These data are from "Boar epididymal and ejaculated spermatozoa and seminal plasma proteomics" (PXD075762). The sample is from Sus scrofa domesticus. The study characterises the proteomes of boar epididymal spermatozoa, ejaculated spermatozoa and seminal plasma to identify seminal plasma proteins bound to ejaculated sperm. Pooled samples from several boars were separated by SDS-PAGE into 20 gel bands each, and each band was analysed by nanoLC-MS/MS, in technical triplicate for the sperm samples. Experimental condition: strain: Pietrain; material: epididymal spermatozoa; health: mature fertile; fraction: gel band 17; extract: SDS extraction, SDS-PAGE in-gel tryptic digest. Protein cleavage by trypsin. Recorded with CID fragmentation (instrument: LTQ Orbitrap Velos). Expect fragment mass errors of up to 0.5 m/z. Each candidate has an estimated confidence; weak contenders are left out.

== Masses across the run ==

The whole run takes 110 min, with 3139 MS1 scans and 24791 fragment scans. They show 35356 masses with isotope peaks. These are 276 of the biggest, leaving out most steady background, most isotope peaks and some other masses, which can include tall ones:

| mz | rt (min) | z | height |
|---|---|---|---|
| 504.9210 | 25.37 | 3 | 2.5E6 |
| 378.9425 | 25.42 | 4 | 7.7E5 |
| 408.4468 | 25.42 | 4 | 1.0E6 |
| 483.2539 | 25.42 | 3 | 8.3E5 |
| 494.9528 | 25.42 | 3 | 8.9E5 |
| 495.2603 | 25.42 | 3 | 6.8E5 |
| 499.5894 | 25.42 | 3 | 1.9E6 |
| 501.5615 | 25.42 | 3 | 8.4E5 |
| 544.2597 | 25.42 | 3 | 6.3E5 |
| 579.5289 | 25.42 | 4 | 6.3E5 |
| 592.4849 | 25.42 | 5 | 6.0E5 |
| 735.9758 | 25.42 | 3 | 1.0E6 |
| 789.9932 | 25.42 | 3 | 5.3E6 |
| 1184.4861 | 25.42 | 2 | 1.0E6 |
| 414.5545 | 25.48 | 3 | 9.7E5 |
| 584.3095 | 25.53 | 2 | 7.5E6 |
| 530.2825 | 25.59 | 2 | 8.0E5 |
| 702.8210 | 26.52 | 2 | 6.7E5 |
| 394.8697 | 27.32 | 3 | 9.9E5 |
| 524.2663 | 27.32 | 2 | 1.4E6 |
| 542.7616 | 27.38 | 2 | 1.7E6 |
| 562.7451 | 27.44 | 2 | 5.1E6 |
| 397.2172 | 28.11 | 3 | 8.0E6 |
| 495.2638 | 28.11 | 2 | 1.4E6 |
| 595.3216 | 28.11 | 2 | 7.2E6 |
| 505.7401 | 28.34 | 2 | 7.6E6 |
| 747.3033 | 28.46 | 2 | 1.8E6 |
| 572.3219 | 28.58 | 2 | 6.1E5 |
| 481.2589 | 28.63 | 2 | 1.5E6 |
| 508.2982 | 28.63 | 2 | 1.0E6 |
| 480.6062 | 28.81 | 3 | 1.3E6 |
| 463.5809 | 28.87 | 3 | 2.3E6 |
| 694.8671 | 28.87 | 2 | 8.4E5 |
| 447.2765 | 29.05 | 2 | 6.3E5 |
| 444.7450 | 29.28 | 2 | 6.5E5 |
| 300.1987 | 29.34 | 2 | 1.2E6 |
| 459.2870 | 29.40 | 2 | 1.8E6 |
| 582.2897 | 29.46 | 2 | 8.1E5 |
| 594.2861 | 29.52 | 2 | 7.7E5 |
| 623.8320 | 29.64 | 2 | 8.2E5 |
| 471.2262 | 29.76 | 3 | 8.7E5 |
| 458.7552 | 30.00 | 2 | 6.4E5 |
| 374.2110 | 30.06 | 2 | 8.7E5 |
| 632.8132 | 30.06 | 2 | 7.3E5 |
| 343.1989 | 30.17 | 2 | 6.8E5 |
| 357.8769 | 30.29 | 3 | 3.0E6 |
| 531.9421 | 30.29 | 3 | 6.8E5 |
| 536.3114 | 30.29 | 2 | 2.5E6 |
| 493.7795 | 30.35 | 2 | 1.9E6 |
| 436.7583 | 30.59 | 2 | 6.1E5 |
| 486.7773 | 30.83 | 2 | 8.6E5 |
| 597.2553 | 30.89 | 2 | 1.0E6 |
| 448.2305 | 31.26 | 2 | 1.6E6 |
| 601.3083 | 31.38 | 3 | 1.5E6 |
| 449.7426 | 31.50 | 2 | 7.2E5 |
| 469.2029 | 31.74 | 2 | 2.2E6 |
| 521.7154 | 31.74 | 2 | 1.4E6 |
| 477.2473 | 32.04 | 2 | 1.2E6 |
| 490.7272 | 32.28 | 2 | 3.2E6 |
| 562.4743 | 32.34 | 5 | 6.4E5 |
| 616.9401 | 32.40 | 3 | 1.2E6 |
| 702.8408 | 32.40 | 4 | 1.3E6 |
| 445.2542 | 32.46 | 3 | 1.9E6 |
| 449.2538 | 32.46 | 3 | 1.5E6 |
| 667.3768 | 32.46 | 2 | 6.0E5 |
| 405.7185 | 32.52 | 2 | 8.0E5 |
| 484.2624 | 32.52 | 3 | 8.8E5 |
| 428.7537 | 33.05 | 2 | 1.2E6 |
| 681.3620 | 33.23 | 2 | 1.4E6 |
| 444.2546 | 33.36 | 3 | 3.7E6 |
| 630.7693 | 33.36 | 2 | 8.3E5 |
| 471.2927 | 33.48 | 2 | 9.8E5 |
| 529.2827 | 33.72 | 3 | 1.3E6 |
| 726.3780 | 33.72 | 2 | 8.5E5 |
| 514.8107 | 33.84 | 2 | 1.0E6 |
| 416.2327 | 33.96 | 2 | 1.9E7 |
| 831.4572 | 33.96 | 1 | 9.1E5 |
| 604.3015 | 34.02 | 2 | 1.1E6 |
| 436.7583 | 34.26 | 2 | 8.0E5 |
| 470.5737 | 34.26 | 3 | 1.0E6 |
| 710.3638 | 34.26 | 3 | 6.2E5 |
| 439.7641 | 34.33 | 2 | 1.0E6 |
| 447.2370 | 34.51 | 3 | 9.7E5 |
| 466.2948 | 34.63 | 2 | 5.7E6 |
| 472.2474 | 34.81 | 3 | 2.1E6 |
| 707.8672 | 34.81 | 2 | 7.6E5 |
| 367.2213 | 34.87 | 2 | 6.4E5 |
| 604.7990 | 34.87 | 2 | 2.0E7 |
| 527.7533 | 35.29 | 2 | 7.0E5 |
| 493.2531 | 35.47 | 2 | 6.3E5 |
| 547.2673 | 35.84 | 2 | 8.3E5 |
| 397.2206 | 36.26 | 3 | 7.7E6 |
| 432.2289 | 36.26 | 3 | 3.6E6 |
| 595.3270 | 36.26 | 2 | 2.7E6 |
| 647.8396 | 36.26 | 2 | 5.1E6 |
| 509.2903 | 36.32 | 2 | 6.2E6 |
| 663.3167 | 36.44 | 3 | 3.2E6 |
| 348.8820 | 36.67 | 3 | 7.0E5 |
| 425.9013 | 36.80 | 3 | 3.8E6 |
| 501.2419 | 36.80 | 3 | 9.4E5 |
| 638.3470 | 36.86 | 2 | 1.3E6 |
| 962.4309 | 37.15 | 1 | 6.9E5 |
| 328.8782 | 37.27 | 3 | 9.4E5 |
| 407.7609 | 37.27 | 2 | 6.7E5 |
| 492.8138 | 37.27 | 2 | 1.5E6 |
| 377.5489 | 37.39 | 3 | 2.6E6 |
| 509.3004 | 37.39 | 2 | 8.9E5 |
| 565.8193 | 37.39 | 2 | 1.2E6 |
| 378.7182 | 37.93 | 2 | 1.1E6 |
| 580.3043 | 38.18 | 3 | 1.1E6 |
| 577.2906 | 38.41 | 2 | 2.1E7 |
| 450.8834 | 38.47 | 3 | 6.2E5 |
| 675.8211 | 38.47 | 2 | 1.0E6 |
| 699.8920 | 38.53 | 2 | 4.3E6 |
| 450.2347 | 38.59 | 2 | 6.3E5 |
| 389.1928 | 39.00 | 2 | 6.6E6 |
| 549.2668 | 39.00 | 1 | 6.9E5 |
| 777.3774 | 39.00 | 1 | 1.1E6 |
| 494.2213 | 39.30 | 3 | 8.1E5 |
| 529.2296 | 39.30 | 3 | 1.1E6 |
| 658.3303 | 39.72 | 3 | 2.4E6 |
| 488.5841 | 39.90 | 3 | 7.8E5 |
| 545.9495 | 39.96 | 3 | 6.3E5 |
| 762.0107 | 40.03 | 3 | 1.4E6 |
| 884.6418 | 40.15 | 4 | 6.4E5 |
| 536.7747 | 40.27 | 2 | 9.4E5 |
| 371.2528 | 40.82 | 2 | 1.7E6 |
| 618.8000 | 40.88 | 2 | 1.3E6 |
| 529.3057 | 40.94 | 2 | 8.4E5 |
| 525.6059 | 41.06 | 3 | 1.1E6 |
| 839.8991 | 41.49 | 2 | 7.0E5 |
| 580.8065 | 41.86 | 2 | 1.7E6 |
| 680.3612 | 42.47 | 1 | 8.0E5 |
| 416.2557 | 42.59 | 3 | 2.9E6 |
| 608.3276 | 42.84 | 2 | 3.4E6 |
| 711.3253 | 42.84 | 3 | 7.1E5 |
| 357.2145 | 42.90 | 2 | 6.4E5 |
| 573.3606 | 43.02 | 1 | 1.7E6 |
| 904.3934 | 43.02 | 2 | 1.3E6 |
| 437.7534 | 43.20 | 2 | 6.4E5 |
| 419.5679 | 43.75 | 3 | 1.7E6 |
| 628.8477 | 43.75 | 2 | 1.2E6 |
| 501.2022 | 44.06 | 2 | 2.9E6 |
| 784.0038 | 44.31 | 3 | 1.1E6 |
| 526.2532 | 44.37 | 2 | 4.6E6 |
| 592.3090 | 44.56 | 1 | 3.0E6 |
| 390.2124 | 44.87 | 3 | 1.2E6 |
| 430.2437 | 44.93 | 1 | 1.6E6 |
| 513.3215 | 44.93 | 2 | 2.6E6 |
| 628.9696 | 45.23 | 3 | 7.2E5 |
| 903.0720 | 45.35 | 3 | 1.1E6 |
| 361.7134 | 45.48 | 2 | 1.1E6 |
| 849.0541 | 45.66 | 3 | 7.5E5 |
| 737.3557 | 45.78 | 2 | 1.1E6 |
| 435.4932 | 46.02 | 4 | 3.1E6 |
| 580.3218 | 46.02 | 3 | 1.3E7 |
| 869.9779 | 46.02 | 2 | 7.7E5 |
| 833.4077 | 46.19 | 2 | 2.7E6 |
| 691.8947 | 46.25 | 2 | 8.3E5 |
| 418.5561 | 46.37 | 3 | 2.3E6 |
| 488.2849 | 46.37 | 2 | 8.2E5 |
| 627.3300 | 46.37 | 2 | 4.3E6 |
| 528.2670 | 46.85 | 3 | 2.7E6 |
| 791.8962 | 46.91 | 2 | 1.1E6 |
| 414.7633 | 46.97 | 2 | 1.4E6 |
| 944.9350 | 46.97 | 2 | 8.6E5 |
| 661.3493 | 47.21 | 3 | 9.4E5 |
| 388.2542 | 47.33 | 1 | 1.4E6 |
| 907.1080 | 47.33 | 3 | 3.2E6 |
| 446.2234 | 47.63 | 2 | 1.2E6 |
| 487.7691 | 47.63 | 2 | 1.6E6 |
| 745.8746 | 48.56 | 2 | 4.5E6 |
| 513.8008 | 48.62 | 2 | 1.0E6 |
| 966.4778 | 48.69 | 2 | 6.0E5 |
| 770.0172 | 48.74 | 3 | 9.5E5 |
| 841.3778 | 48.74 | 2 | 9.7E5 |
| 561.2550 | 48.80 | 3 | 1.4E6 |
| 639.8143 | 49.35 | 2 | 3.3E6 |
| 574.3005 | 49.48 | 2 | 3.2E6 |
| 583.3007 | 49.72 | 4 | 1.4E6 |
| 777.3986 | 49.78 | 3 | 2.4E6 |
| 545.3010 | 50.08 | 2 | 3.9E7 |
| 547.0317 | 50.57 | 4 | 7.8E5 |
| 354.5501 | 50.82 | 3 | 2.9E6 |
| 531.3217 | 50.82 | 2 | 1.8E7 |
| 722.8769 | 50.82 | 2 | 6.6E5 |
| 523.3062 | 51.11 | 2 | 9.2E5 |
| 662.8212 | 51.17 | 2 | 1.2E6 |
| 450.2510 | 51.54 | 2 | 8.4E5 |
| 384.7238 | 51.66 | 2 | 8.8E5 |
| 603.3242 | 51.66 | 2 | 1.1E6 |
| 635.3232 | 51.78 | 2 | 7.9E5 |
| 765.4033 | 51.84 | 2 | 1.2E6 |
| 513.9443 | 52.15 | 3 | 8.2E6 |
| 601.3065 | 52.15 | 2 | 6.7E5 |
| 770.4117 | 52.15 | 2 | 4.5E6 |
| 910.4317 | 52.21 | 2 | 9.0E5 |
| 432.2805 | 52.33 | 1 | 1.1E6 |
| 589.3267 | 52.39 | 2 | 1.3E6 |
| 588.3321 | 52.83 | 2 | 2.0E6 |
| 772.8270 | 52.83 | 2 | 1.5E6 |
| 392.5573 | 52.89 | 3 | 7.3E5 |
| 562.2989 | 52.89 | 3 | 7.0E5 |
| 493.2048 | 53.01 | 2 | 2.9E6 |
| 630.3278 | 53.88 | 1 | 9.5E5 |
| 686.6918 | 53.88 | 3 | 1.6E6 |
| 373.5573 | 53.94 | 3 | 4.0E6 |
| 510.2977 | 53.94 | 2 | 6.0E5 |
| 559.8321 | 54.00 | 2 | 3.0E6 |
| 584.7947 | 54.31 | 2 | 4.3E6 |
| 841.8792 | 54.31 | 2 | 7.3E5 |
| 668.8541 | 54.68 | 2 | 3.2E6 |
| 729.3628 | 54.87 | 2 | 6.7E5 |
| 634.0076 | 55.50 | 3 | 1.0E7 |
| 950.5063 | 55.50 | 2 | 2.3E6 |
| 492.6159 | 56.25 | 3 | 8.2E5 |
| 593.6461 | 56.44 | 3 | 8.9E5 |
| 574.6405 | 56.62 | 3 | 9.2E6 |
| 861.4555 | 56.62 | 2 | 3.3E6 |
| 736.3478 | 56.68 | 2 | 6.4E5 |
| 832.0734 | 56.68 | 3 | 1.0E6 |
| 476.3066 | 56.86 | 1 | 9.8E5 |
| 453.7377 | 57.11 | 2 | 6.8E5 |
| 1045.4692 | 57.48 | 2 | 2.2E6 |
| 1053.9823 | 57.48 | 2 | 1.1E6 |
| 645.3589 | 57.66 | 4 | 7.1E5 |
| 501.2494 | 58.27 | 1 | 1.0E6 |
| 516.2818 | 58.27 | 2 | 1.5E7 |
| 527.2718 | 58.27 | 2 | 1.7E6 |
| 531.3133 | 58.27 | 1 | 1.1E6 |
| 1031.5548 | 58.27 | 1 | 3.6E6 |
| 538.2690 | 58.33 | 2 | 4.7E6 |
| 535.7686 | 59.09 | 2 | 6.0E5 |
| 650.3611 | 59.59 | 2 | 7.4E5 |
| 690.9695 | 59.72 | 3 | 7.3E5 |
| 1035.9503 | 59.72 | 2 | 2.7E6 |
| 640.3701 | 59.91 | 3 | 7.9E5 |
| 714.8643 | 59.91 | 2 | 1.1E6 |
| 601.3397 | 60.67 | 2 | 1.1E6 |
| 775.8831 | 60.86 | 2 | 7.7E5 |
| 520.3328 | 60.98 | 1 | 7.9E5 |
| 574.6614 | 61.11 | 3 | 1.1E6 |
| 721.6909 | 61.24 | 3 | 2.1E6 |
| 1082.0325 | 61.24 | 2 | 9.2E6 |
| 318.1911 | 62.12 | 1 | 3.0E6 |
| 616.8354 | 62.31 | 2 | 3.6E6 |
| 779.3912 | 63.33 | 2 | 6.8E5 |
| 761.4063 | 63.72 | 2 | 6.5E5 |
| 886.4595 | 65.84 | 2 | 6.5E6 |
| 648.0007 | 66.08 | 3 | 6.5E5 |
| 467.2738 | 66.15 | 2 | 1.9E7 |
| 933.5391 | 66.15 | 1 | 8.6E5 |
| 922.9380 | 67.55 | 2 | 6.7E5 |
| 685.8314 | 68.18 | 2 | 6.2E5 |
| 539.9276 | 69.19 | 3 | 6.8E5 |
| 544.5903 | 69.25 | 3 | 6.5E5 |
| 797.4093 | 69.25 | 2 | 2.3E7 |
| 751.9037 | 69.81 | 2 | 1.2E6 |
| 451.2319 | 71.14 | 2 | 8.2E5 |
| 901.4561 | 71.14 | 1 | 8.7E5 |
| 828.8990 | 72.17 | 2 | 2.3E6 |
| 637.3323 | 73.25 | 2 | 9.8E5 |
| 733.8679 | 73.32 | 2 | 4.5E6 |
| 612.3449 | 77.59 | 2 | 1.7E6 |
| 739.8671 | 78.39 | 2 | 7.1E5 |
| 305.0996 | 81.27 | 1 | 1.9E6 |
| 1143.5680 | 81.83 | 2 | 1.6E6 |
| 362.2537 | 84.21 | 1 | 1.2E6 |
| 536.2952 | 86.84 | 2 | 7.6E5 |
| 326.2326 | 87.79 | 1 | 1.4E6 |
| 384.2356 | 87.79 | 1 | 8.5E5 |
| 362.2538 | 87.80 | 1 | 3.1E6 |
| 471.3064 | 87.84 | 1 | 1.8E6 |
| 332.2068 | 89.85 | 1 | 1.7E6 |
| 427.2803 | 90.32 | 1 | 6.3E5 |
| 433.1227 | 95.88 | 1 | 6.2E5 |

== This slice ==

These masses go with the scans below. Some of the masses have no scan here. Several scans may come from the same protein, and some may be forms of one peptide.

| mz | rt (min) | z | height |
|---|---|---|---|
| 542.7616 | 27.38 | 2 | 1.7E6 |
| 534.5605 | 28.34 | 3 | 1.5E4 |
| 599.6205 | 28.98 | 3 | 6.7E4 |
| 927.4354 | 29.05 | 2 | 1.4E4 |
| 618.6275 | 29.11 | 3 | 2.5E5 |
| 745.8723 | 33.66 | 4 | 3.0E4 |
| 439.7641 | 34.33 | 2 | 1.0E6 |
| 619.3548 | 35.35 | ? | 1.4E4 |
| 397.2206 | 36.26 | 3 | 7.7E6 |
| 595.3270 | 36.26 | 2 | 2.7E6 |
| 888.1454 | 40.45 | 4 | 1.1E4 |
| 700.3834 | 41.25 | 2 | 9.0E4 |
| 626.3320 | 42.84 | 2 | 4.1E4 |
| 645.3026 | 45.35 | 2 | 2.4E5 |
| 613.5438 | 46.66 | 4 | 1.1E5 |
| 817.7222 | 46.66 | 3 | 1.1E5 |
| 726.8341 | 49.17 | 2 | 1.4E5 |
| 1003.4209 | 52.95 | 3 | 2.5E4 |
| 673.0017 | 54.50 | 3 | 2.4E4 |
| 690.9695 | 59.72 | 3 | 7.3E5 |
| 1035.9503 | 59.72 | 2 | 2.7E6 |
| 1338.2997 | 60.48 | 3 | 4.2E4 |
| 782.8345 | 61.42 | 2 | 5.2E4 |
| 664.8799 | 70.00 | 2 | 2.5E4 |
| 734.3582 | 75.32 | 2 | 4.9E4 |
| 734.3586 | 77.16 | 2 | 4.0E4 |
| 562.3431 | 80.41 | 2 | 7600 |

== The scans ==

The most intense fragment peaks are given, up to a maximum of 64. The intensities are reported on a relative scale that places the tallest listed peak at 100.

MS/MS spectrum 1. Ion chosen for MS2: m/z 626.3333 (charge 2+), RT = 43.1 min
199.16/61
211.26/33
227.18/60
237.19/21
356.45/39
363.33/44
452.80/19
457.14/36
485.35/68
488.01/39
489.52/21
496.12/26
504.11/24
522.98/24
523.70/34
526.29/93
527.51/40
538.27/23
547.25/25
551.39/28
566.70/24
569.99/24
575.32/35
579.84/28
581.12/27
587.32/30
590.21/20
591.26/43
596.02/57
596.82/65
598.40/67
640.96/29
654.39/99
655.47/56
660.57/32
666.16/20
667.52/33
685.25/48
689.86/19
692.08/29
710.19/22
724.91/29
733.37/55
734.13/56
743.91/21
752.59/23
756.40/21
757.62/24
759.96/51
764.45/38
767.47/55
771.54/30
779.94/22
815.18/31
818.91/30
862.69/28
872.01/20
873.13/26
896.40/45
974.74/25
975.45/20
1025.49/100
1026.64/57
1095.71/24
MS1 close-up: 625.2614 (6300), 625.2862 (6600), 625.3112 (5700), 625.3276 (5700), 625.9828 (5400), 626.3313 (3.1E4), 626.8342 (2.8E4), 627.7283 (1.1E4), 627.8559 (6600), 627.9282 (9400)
Marked peaks: 199.16 (a2) | 227.18 (b2) | 363.33 (y3) | 485.35 (b4) | 526.29 (y4) | 569.99 (y9(2+)) | 598.40 (b5) | 654.39 (y5) | 767.47 (y6) | 896.40 (y7) | 1025.49 (y8) | 1026.64 (y8+i)
Suggested sequence: LIEEIQYTSR (0.99)
Protein: Dynein axonemal heavy chain 7 (A0A4X1VG08)

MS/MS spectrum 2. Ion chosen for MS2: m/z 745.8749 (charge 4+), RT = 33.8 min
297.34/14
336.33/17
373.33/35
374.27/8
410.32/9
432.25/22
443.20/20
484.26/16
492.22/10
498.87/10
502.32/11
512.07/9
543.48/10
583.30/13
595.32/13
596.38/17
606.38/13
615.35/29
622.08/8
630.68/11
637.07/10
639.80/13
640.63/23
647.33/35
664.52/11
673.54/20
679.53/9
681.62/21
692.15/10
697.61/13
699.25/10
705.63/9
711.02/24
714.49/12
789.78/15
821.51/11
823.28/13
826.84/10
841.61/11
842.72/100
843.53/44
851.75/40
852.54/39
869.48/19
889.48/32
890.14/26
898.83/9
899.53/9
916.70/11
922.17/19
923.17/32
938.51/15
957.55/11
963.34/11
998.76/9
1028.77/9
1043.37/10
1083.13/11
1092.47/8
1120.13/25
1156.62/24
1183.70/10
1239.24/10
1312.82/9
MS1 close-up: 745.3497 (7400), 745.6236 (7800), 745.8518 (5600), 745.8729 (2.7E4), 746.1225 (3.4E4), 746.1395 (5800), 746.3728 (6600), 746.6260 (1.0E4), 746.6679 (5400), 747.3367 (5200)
Marked peaks: 373.33 (y3) | 374.27 (y3+i) | 410.32 (b4-18) | 484.26 (y4-18) | 502.32 (y4) | 595.32 (b6-18) | 596.38 (b6-17) | 697.61 (b13(2+)) | 841.61 (y7) | 842.72 (y14(2+)) | 851.75 (y22(3+)) | 889.48 (y23(3+)) | 890.14 (b16-18(2+) or y15-18(2+)) | 898.83 (y15(2+) or b16(2+)) | 963.34 (y16(2+)) | 1043.37 (y17(2+)) | 1120.13 (y19(2+)) | 1183.70 (b11 or y10)
Suggested sequence: QSVLGQKPGC(cam)KIPEC(cam)NREGIPEEPEK selected as M+1 (0.80); or QSVLGQKPGC(cam)KIPEC(cam)N(deam)REGIPEEPEK (0.15)
The 1 Da shift has two readings: isotope or deamidation.
Protein: Testis expressed 54 (TEX54, A0A8W4FMD0)

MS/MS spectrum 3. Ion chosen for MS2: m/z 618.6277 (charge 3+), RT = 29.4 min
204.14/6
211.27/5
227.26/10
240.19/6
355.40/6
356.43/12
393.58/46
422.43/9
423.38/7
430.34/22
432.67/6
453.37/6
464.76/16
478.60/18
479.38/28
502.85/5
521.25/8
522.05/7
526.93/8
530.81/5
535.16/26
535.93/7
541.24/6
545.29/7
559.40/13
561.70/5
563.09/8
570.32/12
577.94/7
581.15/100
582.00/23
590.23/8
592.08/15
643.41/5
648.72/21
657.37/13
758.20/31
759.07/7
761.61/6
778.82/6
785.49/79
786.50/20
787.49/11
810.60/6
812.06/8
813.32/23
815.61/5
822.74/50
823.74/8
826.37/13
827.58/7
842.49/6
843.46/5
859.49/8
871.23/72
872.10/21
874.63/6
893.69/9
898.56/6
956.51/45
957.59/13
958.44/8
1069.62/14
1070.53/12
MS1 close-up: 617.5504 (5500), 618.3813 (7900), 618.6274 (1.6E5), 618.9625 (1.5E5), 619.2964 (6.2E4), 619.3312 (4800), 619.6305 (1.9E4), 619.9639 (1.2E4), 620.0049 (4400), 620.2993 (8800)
Marked peaks: 204.14 (y2) | 211.27 (b2) | 393.58 (y7(2+)) | 430.34 (y4) | 478.60 (y9(2+) or b8(2+)) | 535.16 (b9(2+)) | 559.40 (y5) | 581.15 (y15(3+)) | 648.72 (b11(2+)) | 758.20 (y13(2+)) | 761.61 (b13(2+)) | 785.49 (y7) | 786.50 (y7+i) | 822.74 (y14(2+)) | 826.37 (b14(2+)) | 871.23 (y15(2+)) | 898.56 (y8) | 956.51 (b8) | 957.59 (b8+i) | 1069.62 (b9) | 1070.53 (b9+i)
Suggested sequence: IPEC(cam)NREGIPEEPEKG (0.99)
Protein: Testis expressed 54 (TEX54, A0A8W4FMD0)

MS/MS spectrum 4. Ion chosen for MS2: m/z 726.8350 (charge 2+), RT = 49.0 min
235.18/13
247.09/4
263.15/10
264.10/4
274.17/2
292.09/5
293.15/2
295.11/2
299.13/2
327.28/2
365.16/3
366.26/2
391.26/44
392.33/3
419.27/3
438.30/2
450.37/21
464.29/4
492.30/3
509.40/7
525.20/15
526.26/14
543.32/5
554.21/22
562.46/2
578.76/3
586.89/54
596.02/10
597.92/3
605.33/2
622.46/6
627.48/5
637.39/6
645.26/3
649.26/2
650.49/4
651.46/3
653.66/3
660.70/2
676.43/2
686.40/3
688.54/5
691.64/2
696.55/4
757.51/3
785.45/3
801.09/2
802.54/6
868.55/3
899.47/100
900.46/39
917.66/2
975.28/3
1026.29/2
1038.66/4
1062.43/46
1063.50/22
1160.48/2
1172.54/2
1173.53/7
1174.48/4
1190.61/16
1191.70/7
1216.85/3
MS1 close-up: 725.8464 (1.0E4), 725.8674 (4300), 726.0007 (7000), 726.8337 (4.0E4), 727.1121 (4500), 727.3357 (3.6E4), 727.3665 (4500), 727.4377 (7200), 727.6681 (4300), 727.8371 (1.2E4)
Marked peaks: 235.18 (a2) | 263.15 (b2) | 365.16 (y3) | 391.26 (b3) | 392.33 (b3+i) | 450.37 (y7(2+)) | 525.20 (y4) | 554.21 (b4) | 596.02 (y9(2+)) | 785.45 (y6-17) | 802.54 (y6) | 899.47 (y7) | 900.46 (y7+i) | 1062.43 (y8) | 1063.50 (y8+i) | 1173.53 (y9-17) | 1174.48 (y9-17+i) | 1190.61 (y9) | 1191.70 (y9+i)
Suggested sequence: YVQYPNYC(cam)AFK (0.99)
Protein: Acrosin-binding protein (ACRBP, Q29016)

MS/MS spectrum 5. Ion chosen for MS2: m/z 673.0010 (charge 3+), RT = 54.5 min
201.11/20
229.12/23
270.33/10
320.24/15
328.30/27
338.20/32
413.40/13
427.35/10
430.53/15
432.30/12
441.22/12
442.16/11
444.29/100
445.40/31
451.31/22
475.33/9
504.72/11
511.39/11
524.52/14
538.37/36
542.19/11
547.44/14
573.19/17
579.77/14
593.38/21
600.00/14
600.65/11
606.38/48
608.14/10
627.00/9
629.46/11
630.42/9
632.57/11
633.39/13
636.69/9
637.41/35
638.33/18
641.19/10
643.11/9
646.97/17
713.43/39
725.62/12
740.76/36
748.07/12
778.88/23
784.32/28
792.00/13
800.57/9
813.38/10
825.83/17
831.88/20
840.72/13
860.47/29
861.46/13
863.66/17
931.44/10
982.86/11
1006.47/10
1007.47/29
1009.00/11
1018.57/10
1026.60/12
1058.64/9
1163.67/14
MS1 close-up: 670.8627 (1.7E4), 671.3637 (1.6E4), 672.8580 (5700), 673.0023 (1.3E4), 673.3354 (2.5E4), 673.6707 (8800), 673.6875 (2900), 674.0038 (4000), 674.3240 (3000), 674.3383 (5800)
Marked peaks: 201.11 (b2) | 320.24 (b3-18) | 338.20 (b3) | 432.30 (y4) | 451.31 (b4) | 538.37 (b5) | 606.38 (y16(3+)) | 713.43 (y7) | 740.76 (y13(2+)) | 840.72 (y15(2+)) | 860.47 (y8) | 861.46 (y8+i) | 1007.47 (y9)
Suggested sequence: SLHLSPNNFFFGHSPTSK (0.99)
Protein: Beta-hexosaminidase subunit beta (HEXB, Q29548)

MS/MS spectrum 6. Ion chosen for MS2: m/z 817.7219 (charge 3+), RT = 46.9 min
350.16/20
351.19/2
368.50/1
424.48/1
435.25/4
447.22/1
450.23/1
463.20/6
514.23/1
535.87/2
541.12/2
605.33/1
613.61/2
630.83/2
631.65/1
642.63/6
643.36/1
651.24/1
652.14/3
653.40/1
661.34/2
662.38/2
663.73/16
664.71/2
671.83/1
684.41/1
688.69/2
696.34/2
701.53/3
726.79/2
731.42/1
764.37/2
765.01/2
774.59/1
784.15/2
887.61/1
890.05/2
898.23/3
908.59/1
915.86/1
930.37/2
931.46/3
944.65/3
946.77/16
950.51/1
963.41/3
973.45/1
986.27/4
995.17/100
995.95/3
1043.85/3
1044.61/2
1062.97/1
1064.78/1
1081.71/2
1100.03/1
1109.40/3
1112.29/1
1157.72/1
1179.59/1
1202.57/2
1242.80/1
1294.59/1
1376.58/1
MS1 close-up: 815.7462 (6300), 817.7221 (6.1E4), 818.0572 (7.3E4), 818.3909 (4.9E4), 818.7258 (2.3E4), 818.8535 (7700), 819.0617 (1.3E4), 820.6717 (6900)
Marked peaks: 350.16 (b3) | 351.19 (b3+i) | 435.25 (a4) | 463.20 (b4) | 663.73 (y17(3+)) | 701.53 (y18(3+)) | 898.23 (y15(2+)) | 944.65 (y8) | 946.77 (y16(2+)) | 995.17 (y17(2+))
Suggested sequence: SFDIPPPPM(ox)DEKHPYYSSISK (0.99)
Protein: Phosphoglycerate mutase (PGAM2, B5KJG2)

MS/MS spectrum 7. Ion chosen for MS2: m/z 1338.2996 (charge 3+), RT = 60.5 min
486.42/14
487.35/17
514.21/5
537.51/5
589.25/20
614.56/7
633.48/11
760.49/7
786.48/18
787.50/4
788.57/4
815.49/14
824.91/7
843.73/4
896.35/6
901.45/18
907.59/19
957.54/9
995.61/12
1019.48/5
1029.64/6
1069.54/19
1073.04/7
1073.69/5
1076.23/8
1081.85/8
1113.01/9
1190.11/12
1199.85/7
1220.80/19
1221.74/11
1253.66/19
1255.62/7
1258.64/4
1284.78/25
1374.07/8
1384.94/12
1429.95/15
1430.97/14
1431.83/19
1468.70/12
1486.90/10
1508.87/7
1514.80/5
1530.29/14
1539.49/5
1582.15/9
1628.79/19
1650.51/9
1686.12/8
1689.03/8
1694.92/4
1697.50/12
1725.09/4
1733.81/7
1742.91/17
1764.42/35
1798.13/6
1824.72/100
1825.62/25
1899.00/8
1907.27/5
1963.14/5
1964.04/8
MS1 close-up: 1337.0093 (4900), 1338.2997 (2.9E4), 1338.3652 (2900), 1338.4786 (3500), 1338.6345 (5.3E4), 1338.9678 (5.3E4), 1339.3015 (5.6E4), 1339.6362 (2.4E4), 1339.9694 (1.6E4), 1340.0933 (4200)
Marked peaks: no ion series assigned
Suggested sequence: no peptide assigned

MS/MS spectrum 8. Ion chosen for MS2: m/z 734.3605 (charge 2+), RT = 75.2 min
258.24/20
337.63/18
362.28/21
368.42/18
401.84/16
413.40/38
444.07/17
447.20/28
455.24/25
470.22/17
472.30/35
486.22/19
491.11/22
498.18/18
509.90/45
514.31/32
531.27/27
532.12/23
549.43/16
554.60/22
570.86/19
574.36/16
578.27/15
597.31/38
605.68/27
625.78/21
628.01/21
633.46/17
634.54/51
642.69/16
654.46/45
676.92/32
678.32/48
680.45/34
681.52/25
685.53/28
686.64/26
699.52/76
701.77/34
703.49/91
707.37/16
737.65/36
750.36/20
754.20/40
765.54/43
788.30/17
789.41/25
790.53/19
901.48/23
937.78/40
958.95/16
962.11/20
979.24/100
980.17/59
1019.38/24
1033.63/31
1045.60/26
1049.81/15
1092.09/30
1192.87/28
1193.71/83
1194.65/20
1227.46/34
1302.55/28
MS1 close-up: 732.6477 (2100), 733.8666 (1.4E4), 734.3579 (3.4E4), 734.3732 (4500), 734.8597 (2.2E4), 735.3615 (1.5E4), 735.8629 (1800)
Marked peaks: 258.24 (y3-17) | 514.31 (b4-17) | 531.27 (b4) | 678.32 (b5) | 685.53 (y7-18) | 703.49 (y7) | 765.54 (b6) | 937.78 (y9) | 1193.71 (b10)
Suggested sequence: WSQEFSTLTLGQA (0.99)
Protein: Acrosin-binding protein (ACRBP, Q29016)

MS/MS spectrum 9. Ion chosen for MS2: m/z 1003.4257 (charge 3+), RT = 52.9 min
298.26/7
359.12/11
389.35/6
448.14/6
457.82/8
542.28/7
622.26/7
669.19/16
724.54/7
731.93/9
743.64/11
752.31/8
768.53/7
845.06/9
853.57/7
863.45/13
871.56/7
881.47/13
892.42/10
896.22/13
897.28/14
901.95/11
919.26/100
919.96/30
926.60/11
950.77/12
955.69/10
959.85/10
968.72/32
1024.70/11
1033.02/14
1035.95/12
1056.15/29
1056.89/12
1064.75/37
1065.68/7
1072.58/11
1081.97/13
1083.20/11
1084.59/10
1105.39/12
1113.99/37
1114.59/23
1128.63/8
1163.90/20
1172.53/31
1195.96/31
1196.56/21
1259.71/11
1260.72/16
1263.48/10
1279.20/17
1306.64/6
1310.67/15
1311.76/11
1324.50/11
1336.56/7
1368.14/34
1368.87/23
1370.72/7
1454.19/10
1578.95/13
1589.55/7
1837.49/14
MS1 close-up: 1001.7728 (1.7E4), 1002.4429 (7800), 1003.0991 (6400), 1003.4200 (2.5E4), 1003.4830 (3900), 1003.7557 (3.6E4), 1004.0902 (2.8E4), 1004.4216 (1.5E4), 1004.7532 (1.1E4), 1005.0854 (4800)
Marked peaks: 389.35 (b3) | 731.93 (y11(2+)) | 845.06 (b13-18(2+)) | 863.45 (b7-18) | 881.47 (b7) | 919.26 (y14(2+)) | 1064.75 (y16(2+)) | 1084.59 (y8) | 1113.99 (y17(2+)) | 1172.53 (b9) | 1195.96 (y18(2+)) | 1310.67 (y20(2+)) | 1368.14 (y21(2+))
Suggested sequence: IC(cam)DTEYVQYPNYC(cam)AFKSQQC(cam)M(ox)MR (0.50); or IC(cam)DTEYVQYPNYC(cam)AFKSQQC(cam)MM(ox)R (0.40)
Localization is not certain.
Protein: Acrosin-binding protein (ACRBP, Q29016)

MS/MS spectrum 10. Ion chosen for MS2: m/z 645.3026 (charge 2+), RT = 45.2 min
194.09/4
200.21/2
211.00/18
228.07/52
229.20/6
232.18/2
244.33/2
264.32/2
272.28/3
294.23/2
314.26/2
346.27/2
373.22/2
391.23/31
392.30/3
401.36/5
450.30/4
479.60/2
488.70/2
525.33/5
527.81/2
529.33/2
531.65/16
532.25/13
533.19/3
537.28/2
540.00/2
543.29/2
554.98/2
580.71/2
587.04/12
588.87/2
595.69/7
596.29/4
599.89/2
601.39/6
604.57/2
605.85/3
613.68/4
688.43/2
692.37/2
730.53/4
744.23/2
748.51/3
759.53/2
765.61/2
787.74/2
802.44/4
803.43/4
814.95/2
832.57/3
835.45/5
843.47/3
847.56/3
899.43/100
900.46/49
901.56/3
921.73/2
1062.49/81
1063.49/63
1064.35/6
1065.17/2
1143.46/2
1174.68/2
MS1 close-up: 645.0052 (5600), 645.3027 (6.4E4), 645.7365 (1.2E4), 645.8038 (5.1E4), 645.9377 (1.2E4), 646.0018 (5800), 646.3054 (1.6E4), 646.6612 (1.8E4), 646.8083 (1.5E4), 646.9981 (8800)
Relative to scan 4, this peptide measures about 163.06 Da lighter. The peaks in common include scan 4's y4, y6, y7, y7(2+) and y8. Moved by the same mass: scan 4's b3 to 228.07 (b2 here), b4 to 391.23 (b3 here).
Marked peaks: 200.21 (a2) | 211.00 (b2-17) | 228.07 (b2) | 294.23 (y2) | 373.22 (b3-18) | 391.23 (b3) | 392.30 (b3+i) | 450.30 (y7(2+)) | 525.33 (y4) | 531.65 (y8(2+)) | 802.44 (y6) | 899.43 (y7) | 900.46 (y7+i) | 1062.49 (y8) | 1063.49 (y8+i) | 1143.46 (b9)
Suggested sequence: VQYPNYC(cam)AFK (0.99)
Protein: Acrosin-binding protein (ACRBP, Q29016)

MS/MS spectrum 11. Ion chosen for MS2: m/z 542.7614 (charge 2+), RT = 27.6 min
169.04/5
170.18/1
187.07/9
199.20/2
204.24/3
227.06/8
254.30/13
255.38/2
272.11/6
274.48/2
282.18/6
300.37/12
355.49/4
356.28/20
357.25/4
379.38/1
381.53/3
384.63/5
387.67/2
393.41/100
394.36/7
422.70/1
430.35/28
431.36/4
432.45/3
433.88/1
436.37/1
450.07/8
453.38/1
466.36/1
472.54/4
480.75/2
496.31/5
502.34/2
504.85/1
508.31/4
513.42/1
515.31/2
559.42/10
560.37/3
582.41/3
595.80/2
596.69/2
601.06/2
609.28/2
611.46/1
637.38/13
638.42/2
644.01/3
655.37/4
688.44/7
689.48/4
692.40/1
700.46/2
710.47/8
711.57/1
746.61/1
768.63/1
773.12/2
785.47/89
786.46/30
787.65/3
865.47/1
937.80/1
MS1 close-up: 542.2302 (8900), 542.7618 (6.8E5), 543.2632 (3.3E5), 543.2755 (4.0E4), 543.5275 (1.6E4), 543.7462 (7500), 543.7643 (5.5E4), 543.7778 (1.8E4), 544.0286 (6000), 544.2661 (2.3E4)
Against scan 3, this peptide measures about 769.35 Da lighter. The peaks in common include scan 3's y2, y4, y5, y7 and y7(2+). Moved by the same mass: scan 3's b8 to 187.07 (b2 here), b9 to 300.37 (b3 here).
Marked peaks: 187.07 (b2) | 204.24 (y2) | 282.18 (b3-18) | 300.37 (b3) | 393.41 (y7(2+)) | 430.35 (y4) | 431.36 (y4+i) | 508.31 (b5-18) | 559.42 (y5) | 560.37 (y5+i) | 637.38 (b6-18) | 638.42 (b6-18+i) | 655.37 (b6) | 688.44 (y6) | 785.47 (y7) | 786.46 (y7+i)
Suggested sequence: EGIPEEPEKG (0.99)
Protein: Testis expressed 54 (TEX54, A0A8W4FMD0)

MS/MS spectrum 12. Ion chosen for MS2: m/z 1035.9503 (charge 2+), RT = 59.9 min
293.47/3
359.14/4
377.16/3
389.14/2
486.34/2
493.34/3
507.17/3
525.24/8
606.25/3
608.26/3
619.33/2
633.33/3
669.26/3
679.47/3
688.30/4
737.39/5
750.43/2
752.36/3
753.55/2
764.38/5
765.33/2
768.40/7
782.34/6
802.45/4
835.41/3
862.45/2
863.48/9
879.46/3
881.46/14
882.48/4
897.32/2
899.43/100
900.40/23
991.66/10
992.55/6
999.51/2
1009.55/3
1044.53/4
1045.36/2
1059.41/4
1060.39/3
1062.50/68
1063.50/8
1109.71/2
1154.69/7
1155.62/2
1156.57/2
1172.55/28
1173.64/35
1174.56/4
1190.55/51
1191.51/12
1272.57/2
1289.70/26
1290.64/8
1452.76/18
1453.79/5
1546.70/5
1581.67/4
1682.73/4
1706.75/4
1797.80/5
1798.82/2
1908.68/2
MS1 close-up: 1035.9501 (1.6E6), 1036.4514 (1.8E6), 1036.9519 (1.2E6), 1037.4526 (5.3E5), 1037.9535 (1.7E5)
Compared with scan 4, this peptide measures about 618.23 Da heavier. Recurring here: scan 4's y4, y6, y7, y8 and y9. Moved by the same mass: that scan's b3 to 1009.55 (b8 here), b4 to 1172.55 (b9 here).
Marked peaks: 389.14 (b3) | 525.24 (y4) | 619.33 (b5) | 688.30 (y5) | 764.38 (b6-18) | 782.34 (b6) | 802.45 (y6) | 863.48 (b7-18) | 881.46 (b7 or y7-18) | 899.43 (y7) | 900.40 (y7+i) | 1009.55 (b8) | 1044.53 (y8-18) | 1045.36 (y8-18+i) | 1062.50 (y8) | 1063.50 (y8+i) | 1172.55 (b9) | 1190.55 (y9) | 1191.51 (y9+i) | 1272.57 (y10-17) | 1289.70 (y10) | 1290.64 (y10+i) | 1452.76 (y11) | 1453.79 (y11+i) | 1546.70 (b12) | 1581.67 (y12) | 1682.73 (y13) | 1706.75 (b13) | 1797.80 (y14) | 1798.82 (y14+i)
Suggested sequence: IC(cam)DTEYVQYPNYC(cam)AFK (0.99)
Protein: Acrosin-binding protein (ACRBP, Q29016)

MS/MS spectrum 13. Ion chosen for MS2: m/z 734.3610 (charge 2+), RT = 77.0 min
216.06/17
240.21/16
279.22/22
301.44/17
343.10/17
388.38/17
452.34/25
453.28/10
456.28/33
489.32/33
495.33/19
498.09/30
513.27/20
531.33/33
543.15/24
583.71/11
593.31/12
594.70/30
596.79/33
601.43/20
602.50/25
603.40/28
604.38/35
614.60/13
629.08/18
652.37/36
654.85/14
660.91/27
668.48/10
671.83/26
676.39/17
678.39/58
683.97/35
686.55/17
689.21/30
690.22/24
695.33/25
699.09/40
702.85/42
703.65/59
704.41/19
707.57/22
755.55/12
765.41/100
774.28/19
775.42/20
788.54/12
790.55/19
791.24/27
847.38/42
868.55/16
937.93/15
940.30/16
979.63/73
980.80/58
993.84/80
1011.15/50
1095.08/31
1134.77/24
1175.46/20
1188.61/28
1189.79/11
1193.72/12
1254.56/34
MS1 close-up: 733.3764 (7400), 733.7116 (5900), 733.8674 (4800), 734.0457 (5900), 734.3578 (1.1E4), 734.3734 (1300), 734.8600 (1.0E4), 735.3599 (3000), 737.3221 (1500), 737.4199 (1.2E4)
The same precursor as scan 8, but 2 min later. Shared peaks include that scan's b4, b5, b6, b10 and y7.
Marked peaks: 388.38 (y4) | 489.32 (y5) | 513.27 (b4-18) | 531.33 (b4) | 602.50 (y6) | 678.39 (b5) | 703.65 (y7) | 765.41 (b6) | 790.55 (y8) | 979.63 (b8) | 980.80 (b8+i) | 1193.72 (b10)
Suggested sequence: WSQEFSTLTLGQA (0.99)
Protein: Acrosin-binding protein (ACRBP, Q29016)

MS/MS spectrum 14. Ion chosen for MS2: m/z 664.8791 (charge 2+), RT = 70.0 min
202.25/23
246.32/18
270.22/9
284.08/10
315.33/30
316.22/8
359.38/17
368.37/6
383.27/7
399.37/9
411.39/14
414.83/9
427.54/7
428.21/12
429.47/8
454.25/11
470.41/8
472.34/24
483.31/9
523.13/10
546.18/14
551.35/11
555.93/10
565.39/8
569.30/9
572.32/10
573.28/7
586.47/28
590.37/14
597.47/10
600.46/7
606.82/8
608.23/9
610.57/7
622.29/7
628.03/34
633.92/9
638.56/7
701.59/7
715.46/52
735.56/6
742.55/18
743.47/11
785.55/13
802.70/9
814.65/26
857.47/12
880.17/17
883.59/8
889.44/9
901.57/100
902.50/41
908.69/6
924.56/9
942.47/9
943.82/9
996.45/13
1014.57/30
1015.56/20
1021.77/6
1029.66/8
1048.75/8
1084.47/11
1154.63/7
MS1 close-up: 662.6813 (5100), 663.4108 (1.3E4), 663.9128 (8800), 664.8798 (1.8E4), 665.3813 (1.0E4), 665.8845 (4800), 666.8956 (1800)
Marked peaks: 202.25 (b2) | 246.32 (y2) | 315.33 (b3) | 359.38 (y3) | 411.39 (b4-17) | 428.21 (b4) | 472.34 (y4) | 586.47 (y5) | 597.47 (b6-17) | 715.46 (y6) | 814.65 (y7) | 857.47 (b8) | 883.59 (y8-18) | 901.57 (y8) | 902.50 (y8+i) | 1014.57 (y9) | 1015.56 (y9+i) | 1154.63 (b11)
Suggested sequence: SNLLSVENLIAR (0.99)
Protein: Adenylate kinase 8 (AK8, A0A4X1T4U3)

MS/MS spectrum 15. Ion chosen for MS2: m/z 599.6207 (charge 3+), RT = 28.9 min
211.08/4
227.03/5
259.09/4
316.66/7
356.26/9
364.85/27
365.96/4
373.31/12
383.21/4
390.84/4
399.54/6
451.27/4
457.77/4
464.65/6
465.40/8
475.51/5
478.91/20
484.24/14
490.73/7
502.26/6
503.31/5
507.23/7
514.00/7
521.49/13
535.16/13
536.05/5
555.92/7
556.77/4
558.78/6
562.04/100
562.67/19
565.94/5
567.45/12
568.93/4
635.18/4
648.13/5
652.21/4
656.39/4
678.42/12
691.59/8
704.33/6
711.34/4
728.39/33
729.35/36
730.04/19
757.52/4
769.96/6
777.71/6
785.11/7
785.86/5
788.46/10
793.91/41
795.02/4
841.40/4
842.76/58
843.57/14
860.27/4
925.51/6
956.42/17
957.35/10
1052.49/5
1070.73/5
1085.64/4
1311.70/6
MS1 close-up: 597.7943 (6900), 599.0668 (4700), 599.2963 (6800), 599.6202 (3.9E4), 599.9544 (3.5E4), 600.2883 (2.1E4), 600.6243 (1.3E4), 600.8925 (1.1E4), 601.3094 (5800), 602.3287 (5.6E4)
Against scan 3, this peptide measures about 57.02 Da lighter. The peaks in common include that scan's b2, b8 and b9(2+). Moved by the same mass, divided by the ion's charge: scan 3's y4 to 373.31 (y3 here), y5 to 502.26 (y4 here), y7 to 728.39 (y6 here), y7(2+) to 364.85 (y6(2+) here), y8 to 841.40 (y7 here).
Marked peaks: 211.08 (b2) | 356.26 (y3-17) | 364.85 (y6(2+)) | 373.31 (y3) | 478.91 (b8(2+)) | 484.24 (y4-18) | 502.26 (y4) | 535.16 (b9(2+)) | 562.04 (y14(3+)) | 711.34 (y6-17) | 728.39 (y6) | 729.35 (y12(2+)) | 793.91 (y13(2+)) | 841.40 (y7) | 842.76 (y14(2+)) | 956.42 (b8) | 957.35 (b8+i)
Suggested sequence: IPEC(cam)NREGIPEEPEK (0.99)
Protein: Testis expressed 54 (TEX54, A0A8W4FMD0)

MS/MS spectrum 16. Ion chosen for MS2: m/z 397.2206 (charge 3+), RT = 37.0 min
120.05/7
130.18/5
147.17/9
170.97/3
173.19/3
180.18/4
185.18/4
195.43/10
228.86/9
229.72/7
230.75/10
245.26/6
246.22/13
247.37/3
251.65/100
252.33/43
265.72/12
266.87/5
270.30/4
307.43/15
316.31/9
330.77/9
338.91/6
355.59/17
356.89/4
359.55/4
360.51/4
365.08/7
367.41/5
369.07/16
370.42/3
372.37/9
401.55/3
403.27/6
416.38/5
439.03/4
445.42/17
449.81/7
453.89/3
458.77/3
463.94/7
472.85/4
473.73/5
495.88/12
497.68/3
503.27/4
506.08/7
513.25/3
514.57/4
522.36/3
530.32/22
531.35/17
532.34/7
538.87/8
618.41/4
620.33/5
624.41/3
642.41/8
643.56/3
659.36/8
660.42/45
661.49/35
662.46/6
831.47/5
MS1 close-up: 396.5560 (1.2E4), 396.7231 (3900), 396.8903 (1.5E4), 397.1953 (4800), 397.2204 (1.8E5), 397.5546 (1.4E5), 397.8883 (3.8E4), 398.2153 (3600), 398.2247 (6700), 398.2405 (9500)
Marked peaks: 120.05 (imm(F)) | 147.17 (y1) | 246.22 (y2) | 265.72 (b5(2+)) | 330.77 (y6(2+)) | 530.32 (b5) | 660.42 (y6) | 831.47 (b8)
Suggested sequence: DFPAVDSVLVK (0.99)
Protein: E3 ubiquitin-protein ligase HECTD3 (A0A480KV74)

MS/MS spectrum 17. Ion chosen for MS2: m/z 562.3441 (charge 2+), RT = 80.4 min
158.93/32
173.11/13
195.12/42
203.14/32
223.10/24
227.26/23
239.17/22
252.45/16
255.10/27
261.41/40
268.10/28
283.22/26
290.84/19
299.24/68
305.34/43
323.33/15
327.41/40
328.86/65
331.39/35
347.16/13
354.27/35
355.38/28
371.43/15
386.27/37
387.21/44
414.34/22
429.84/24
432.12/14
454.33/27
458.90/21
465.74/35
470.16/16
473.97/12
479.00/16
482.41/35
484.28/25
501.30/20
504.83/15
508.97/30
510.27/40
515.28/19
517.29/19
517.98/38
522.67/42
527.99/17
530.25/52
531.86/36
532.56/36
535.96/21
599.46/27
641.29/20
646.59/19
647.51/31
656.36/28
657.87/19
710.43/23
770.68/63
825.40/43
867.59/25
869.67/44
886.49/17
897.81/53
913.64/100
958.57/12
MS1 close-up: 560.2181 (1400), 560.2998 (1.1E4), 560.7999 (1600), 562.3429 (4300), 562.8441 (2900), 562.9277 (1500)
Marked peaks: no ion series assigned
Suggested sequence: not identified

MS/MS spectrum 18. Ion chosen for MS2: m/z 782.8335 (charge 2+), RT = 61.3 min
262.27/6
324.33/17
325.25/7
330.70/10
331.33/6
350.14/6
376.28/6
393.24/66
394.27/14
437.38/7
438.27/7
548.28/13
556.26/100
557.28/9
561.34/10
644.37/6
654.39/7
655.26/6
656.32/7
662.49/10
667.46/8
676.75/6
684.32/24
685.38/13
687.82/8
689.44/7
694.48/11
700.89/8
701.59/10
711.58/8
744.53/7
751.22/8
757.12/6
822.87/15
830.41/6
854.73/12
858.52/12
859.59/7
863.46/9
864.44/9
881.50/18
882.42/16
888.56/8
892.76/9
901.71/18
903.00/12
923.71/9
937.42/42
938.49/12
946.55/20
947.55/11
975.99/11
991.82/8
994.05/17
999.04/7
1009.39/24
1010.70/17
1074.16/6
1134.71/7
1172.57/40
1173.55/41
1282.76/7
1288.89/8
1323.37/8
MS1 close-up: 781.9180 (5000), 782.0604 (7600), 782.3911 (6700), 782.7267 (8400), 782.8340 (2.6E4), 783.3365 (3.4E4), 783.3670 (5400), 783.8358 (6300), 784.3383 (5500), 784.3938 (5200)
Compared with scan 12, this peptide measures about 506.23 Da lighter. Recurring here: that scan's b8 and b9. Moved by the same mass: scan 12's y7 to 393.24 (y3 here), y8 to 556.26 (y4 here), y9 to 684.32 (y5 here), y11 to 946.55 (y7 here).
Marked peaks: 376.28 (y3-17) | 393.24 (y3) | 394.27 (y3+i) | 556.26 (y4) | 557.28 (y4+i) | 667.46 (y5-17) | 684.32 (y5) | 685.38 (y5+i) | 863.46 (b7-18) | 881.50 (b7) | 946.55 (y7) | 947.55 (y7+i) | 1009.39 (b8) | 1172.57 (b9)
Suggested sequence: IC(cam)DTEYVQYPNY (0.80); or other (0.20)
Protein: Acrosin-binding protein (ACRBP, Q29016), if the peptide is right

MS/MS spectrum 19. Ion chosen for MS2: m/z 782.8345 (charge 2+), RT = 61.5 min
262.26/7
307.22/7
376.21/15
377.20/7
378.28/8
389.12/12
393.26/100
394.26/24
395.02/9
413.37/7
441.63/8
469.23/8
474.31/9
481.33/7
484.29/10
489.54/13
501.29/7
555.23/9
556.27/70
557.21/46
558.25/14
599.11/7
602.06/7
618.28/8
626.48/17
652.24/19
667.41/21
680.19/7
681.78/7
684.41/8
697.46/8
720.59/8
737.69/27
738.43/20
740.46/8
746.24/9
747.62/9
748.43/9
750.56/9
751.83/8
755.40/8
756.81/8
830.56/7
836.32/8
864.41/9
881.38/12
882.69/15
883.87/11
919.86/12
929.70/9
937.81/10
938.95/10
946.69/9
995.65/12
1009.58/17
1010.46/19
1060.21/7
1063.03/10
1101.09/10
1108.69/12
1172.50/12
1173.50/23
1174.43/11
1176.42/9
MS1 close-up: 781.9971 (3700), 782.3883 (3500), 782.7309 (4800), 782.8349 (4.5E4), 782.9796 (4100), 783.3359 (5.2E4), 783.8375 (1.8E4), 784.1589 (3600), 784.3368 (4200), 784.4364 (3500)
Compared with scan 12, the neutral mass is about 506.23 Da lighter. Shared peaks include scan 12's b3, b8 and b9. Moved by the same mass: that scan's y7 to 393.26 (y3 here), y8 to 556.27 (y4 here), y9 to 684.41 (y5 here), y13 to 1176.42 (y9 here).
Marked peaks: 376.21 (y3-17) | 389.12 (b3) | 393.26 (y3) | 394.26 (y3+i) | 556.27 (y4) | 684.41 (y5) | 881.38 (b7) | 1009.58 (b8) | 1172.50 (b9) | 1176.42 (y9)
Suggested sequence: IC(cam)DTEYVQYPNY (0.75); or other (0.25)
Protein: Acrosin-binding protein (ACRBP, Q29016), if the peptide is right

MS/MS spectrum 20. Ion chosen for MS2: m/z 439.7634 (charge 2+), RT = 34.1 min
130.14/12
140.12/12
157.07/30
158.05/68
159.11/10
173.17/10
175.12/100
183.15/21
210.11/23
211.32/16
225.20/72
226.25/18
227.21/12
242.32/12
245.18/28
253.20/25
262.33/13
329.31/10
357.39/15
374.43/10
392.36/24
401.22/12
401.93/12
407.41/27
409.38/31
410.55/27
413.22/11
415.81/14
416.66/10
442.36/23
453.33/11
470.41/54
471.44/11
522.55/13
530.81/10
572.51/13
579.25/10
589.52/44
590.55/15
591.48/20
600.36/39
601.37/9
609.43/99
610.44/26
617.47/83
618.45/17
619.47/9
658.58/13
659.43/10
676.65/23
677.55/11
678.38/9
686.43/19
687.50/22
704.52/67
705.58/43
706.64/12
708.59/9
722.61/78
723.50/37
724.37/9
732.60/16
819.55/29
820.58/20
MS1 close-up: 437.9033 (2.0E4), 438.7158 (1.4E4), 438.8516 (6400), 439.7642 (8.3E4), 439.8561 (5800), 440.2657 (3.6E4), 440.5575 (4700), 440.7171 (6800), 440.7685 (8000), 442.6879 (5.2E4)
Marked peaks: 175.12 (y1) | 242.32 (a2) | 245.18 (y2-17) | 262.33 (y2) | 329.31 (a3) | 357.39 (b3) | 409.38 (y3) | 453.33 (b4-17) | 470.41 (b4) | 471.44 (b4+i) | 609.43 (y5) | 610.44 (y5+i) | 617.47 (b5) | 618.45 (b5+i) | 686.43 (b6-18) | 687.50 (b6-17) | 704.52 (b6) | 722.61 (y6) | 723.50 (y6+i)
Suggested sequence: RLSLFSR (0.99)
Protein: Testis expressed 54 (TEX54, A0A8W4FMD0)

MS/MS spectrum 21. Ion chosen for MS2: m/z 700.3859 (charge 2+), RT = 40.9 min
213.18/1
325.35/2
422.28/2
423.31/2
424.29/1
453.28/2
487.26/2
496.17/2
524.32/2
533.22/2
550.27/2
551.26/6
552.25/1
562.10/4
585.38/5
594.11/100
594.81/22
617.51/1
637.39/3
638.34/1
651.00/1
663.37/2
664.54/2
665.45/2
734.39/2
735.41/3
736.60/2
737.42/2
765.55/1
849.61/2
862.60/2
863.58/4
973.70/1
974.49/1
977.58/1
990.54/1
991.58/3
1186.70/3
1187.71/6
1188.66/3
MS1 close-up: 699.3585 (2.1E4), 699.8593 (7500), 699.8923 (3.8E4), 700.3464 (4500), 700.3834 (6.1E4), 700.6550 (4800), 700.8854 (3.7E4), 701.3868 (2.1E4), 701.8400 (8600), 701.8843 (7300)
Marked peaks: 551.26 (y4) | 552.25 (y4+i) | 594.11 (y10(2+)) | 637.39 (a6) | 664.54 (y5) | 735.41 (y6) | 849.61 (b8) | 863.58 (y7) | 991.58 (y8) | 1187.71 (y10) | 1188.66 (y10+i)
Suggested sequence: VIPVQQAIQM(ox)Q(deam)K (0.80); or VIPVQQAIQ(deam)M(ox)QK (0.15)
Localization is not certain.
Protein: Uncharacterized protein (A0A8D0JYD7)

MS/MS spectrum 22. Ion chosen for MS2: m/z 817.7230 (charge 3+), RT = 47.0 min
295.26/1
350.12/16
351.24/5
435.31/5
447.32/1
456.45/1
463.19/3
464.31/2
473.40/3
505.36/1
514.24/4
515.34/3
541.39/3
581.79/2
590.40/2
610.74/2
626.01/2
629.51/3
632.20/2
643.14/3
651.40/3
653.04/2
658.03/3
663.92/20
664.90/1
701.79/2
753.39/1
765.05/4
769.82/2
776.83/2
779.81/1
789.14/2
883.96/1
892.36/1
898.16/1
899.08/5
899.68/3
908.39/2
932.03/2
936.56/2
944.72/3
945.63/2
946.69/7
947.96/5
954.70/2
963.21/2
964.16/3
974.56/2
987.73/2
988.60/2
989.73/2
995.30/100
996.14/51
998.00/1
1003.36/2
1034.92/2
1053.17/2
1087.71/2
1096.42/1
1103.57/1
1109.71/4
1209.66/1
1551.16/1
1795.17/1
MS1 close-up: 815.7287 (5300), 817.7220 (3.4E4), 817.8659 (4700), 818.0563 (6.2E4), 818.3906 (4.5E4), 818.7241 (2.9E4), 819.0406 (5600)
Same precursor as scan 6 and at about the same time. The peaks in common include scan 6's b3, b4, y16(2+), y17(2+) and y17(3+).
Marked peaks: 350.12 (b3) | 351.24 (b3+i) | 463.19 (b4) | 541.39 (y9(2+)) | 663.92 (y17(3+)) | 946.69 (y16(2+)) | 995.30 (y17(2+)) | 1053.17 (b18(2+)) | 1209.66 (y10)
Suggested sequence: SFDIPPPPM(ox)DEKHPYYSSISK (0.99)
Protein: Phosphoglycerate mutase (PGAM2, B5KJG2)

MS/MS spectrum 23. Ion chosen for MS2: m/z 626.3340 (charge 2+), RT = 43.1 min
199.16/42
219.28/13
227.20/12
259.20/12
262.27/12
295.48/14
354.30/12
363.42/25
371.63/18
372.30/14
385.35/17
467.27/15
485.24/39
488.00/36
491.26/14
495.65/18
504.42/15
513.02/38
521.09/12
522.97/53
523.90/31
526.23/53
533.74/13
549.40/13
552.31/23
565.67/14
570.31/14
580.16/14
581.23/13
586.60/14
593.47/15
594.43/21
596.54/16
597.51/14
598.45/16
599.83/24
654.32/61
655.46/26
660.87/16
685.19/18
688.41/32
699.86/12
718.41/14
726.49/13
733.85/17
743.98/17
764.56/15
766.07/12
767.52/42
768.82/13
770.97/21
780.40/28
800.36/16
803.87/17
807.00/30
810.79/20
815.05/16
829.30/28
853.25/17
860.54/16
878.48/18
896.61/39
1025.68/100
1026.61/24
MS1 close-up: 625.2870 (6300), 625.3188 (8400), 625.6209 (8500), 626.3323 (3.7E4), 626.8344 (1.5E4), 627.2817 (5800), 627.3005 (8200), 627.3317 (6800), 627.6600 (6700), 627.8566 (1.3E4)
Same precursor as scan 1 and at about the same time. The peaks in common include that scan's b4, b5, y3, y4, y5, y6, y7 and y8.
Marked peaks: 199.16 (a2) | 227.20 (b2) | 262.27 (y2) | 363.42 (y3) | 467.27 (b4-18) | 485.24 (b4) | 526.23 (y4) | 598.45 (b5) | 654.32 (y5) | 655.46 (y5+i) | 726.49 (b6) | 767.52 (y6) | 896.61 (y7) | 1025.68 (y8) | 1026.61 (y8+i)
Suggested sequence: LIEEIQYTSR (0.99)
Protein: Dynein axonemal heavy chain 7 (A0A4X1VG08)

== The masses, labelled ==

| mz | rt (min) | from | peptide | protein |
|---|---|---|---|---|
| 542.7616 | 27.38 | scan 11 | EGIPEEPEKG | TEX54 |
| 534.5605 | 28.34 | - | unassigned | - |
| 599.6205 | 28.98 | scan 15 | IPEC(cam)NREGIPEEPEK | TEX54 |
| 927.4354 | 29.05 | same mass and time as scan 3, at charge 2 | IPEC(cam)NREGIPEEPEKG | TEX54 |
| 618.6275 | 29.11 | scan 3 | IPEC(cam)NREGIPEEPEKG | TEX54 |
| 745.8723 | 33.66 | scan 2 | QSVLGQKPGC(cam)KIPEC(cam)NREGIPEEPEK selected as M+1 (uncertain) | TEX54 |
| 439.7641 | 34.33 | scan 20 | RLSLFSR | TEX54 |
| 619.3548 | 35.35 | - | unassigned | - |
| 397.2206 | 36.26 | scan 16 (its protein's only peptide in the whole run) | DFPAVDSVLVK | E3 ubiquitin-protein ligase HECTD3 (A0A480KV74) (rests on one peptide) |
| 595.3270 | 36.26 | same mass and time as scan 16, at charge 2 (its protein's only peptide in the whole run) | DFPAVDSVLVK | E3 ubiquitin-protein ligase HECTD3 (A0A480KV74) (rests on one peptide) |
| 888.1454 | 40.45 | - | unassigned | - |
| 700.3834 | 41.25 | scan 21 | VIPVQQAIQM(ox)Q(deam)K (site uncertain) | Uncharacterized protein (A0A8D0JYD7) |
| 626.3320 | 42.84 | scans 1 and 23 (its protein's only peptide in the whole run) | LIEEIQYTSR | Dynein axonemal heavy chain 7 (A0A4X1VG08) (rests on one peptide) |
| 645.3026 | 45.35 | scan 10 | VQYPNYC(cam)AFK | ACRBP |
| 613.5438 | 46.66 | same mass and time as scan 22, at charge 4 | SFDIPPPPM(ox)DEKHPYYSSISK | PGAM2 |
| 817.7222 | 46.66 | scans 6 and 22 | SFDIPPPPM(ox)DEKHPYYSSISK | PGAM2 |
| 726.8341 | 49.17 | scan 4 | YVQYPNYC(cam)AFK | ACRBP |
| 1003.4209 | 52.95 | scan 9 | IC(cam)DTEYVQYPNYC(cam)AFKSQQC(cam)M(ox)MR (site uncertain) | ACRBP |
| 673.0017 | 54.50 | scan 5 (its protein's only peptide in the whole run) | SLHLSPNNFFFGHSPTSK | HEXB (rests on one peptide) |
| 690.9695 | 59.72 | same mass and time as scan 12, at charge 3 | IC(cam)DTEYVQYPNYC(cam)AFK | ACRBP |
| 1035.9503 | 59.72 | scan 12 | IC(cam)DTEYVQYPNYC(cam)AFK | ACRBP |
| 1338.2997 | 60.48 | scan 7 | unassigned | - |
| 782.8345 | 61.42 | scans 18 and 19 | IC(cam)DTEYVQYPNY (uncertain) | ACRBP, if the peptide is right |
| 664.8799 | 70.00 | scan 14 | SNLLSVENLIAR | AK8 |
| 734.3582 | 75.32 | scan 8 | WSQEFSTLTLGQA | ACRBP |
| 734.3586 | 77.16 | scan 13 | WSQEFSTLTLGQA | ACRBP |
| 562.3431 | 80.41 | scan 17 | unassigned | - |

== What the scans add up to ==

- Scans 2, 3, 11, 15 and 20: 5 peptides of Testis expressed 54 (TEX54, A0A8W4FMD0). These scans cover residues 82-88 and 98-124 of its 124 residues.
- Scans 4, 8, 9, 10, 12 and 13: 5 peptides of Acrosin-binding protein (ACRBP, Q29016). These scans cover residues 472-494 and 526-538 of its 539 residues. Scans 18 and 19 may belong here too.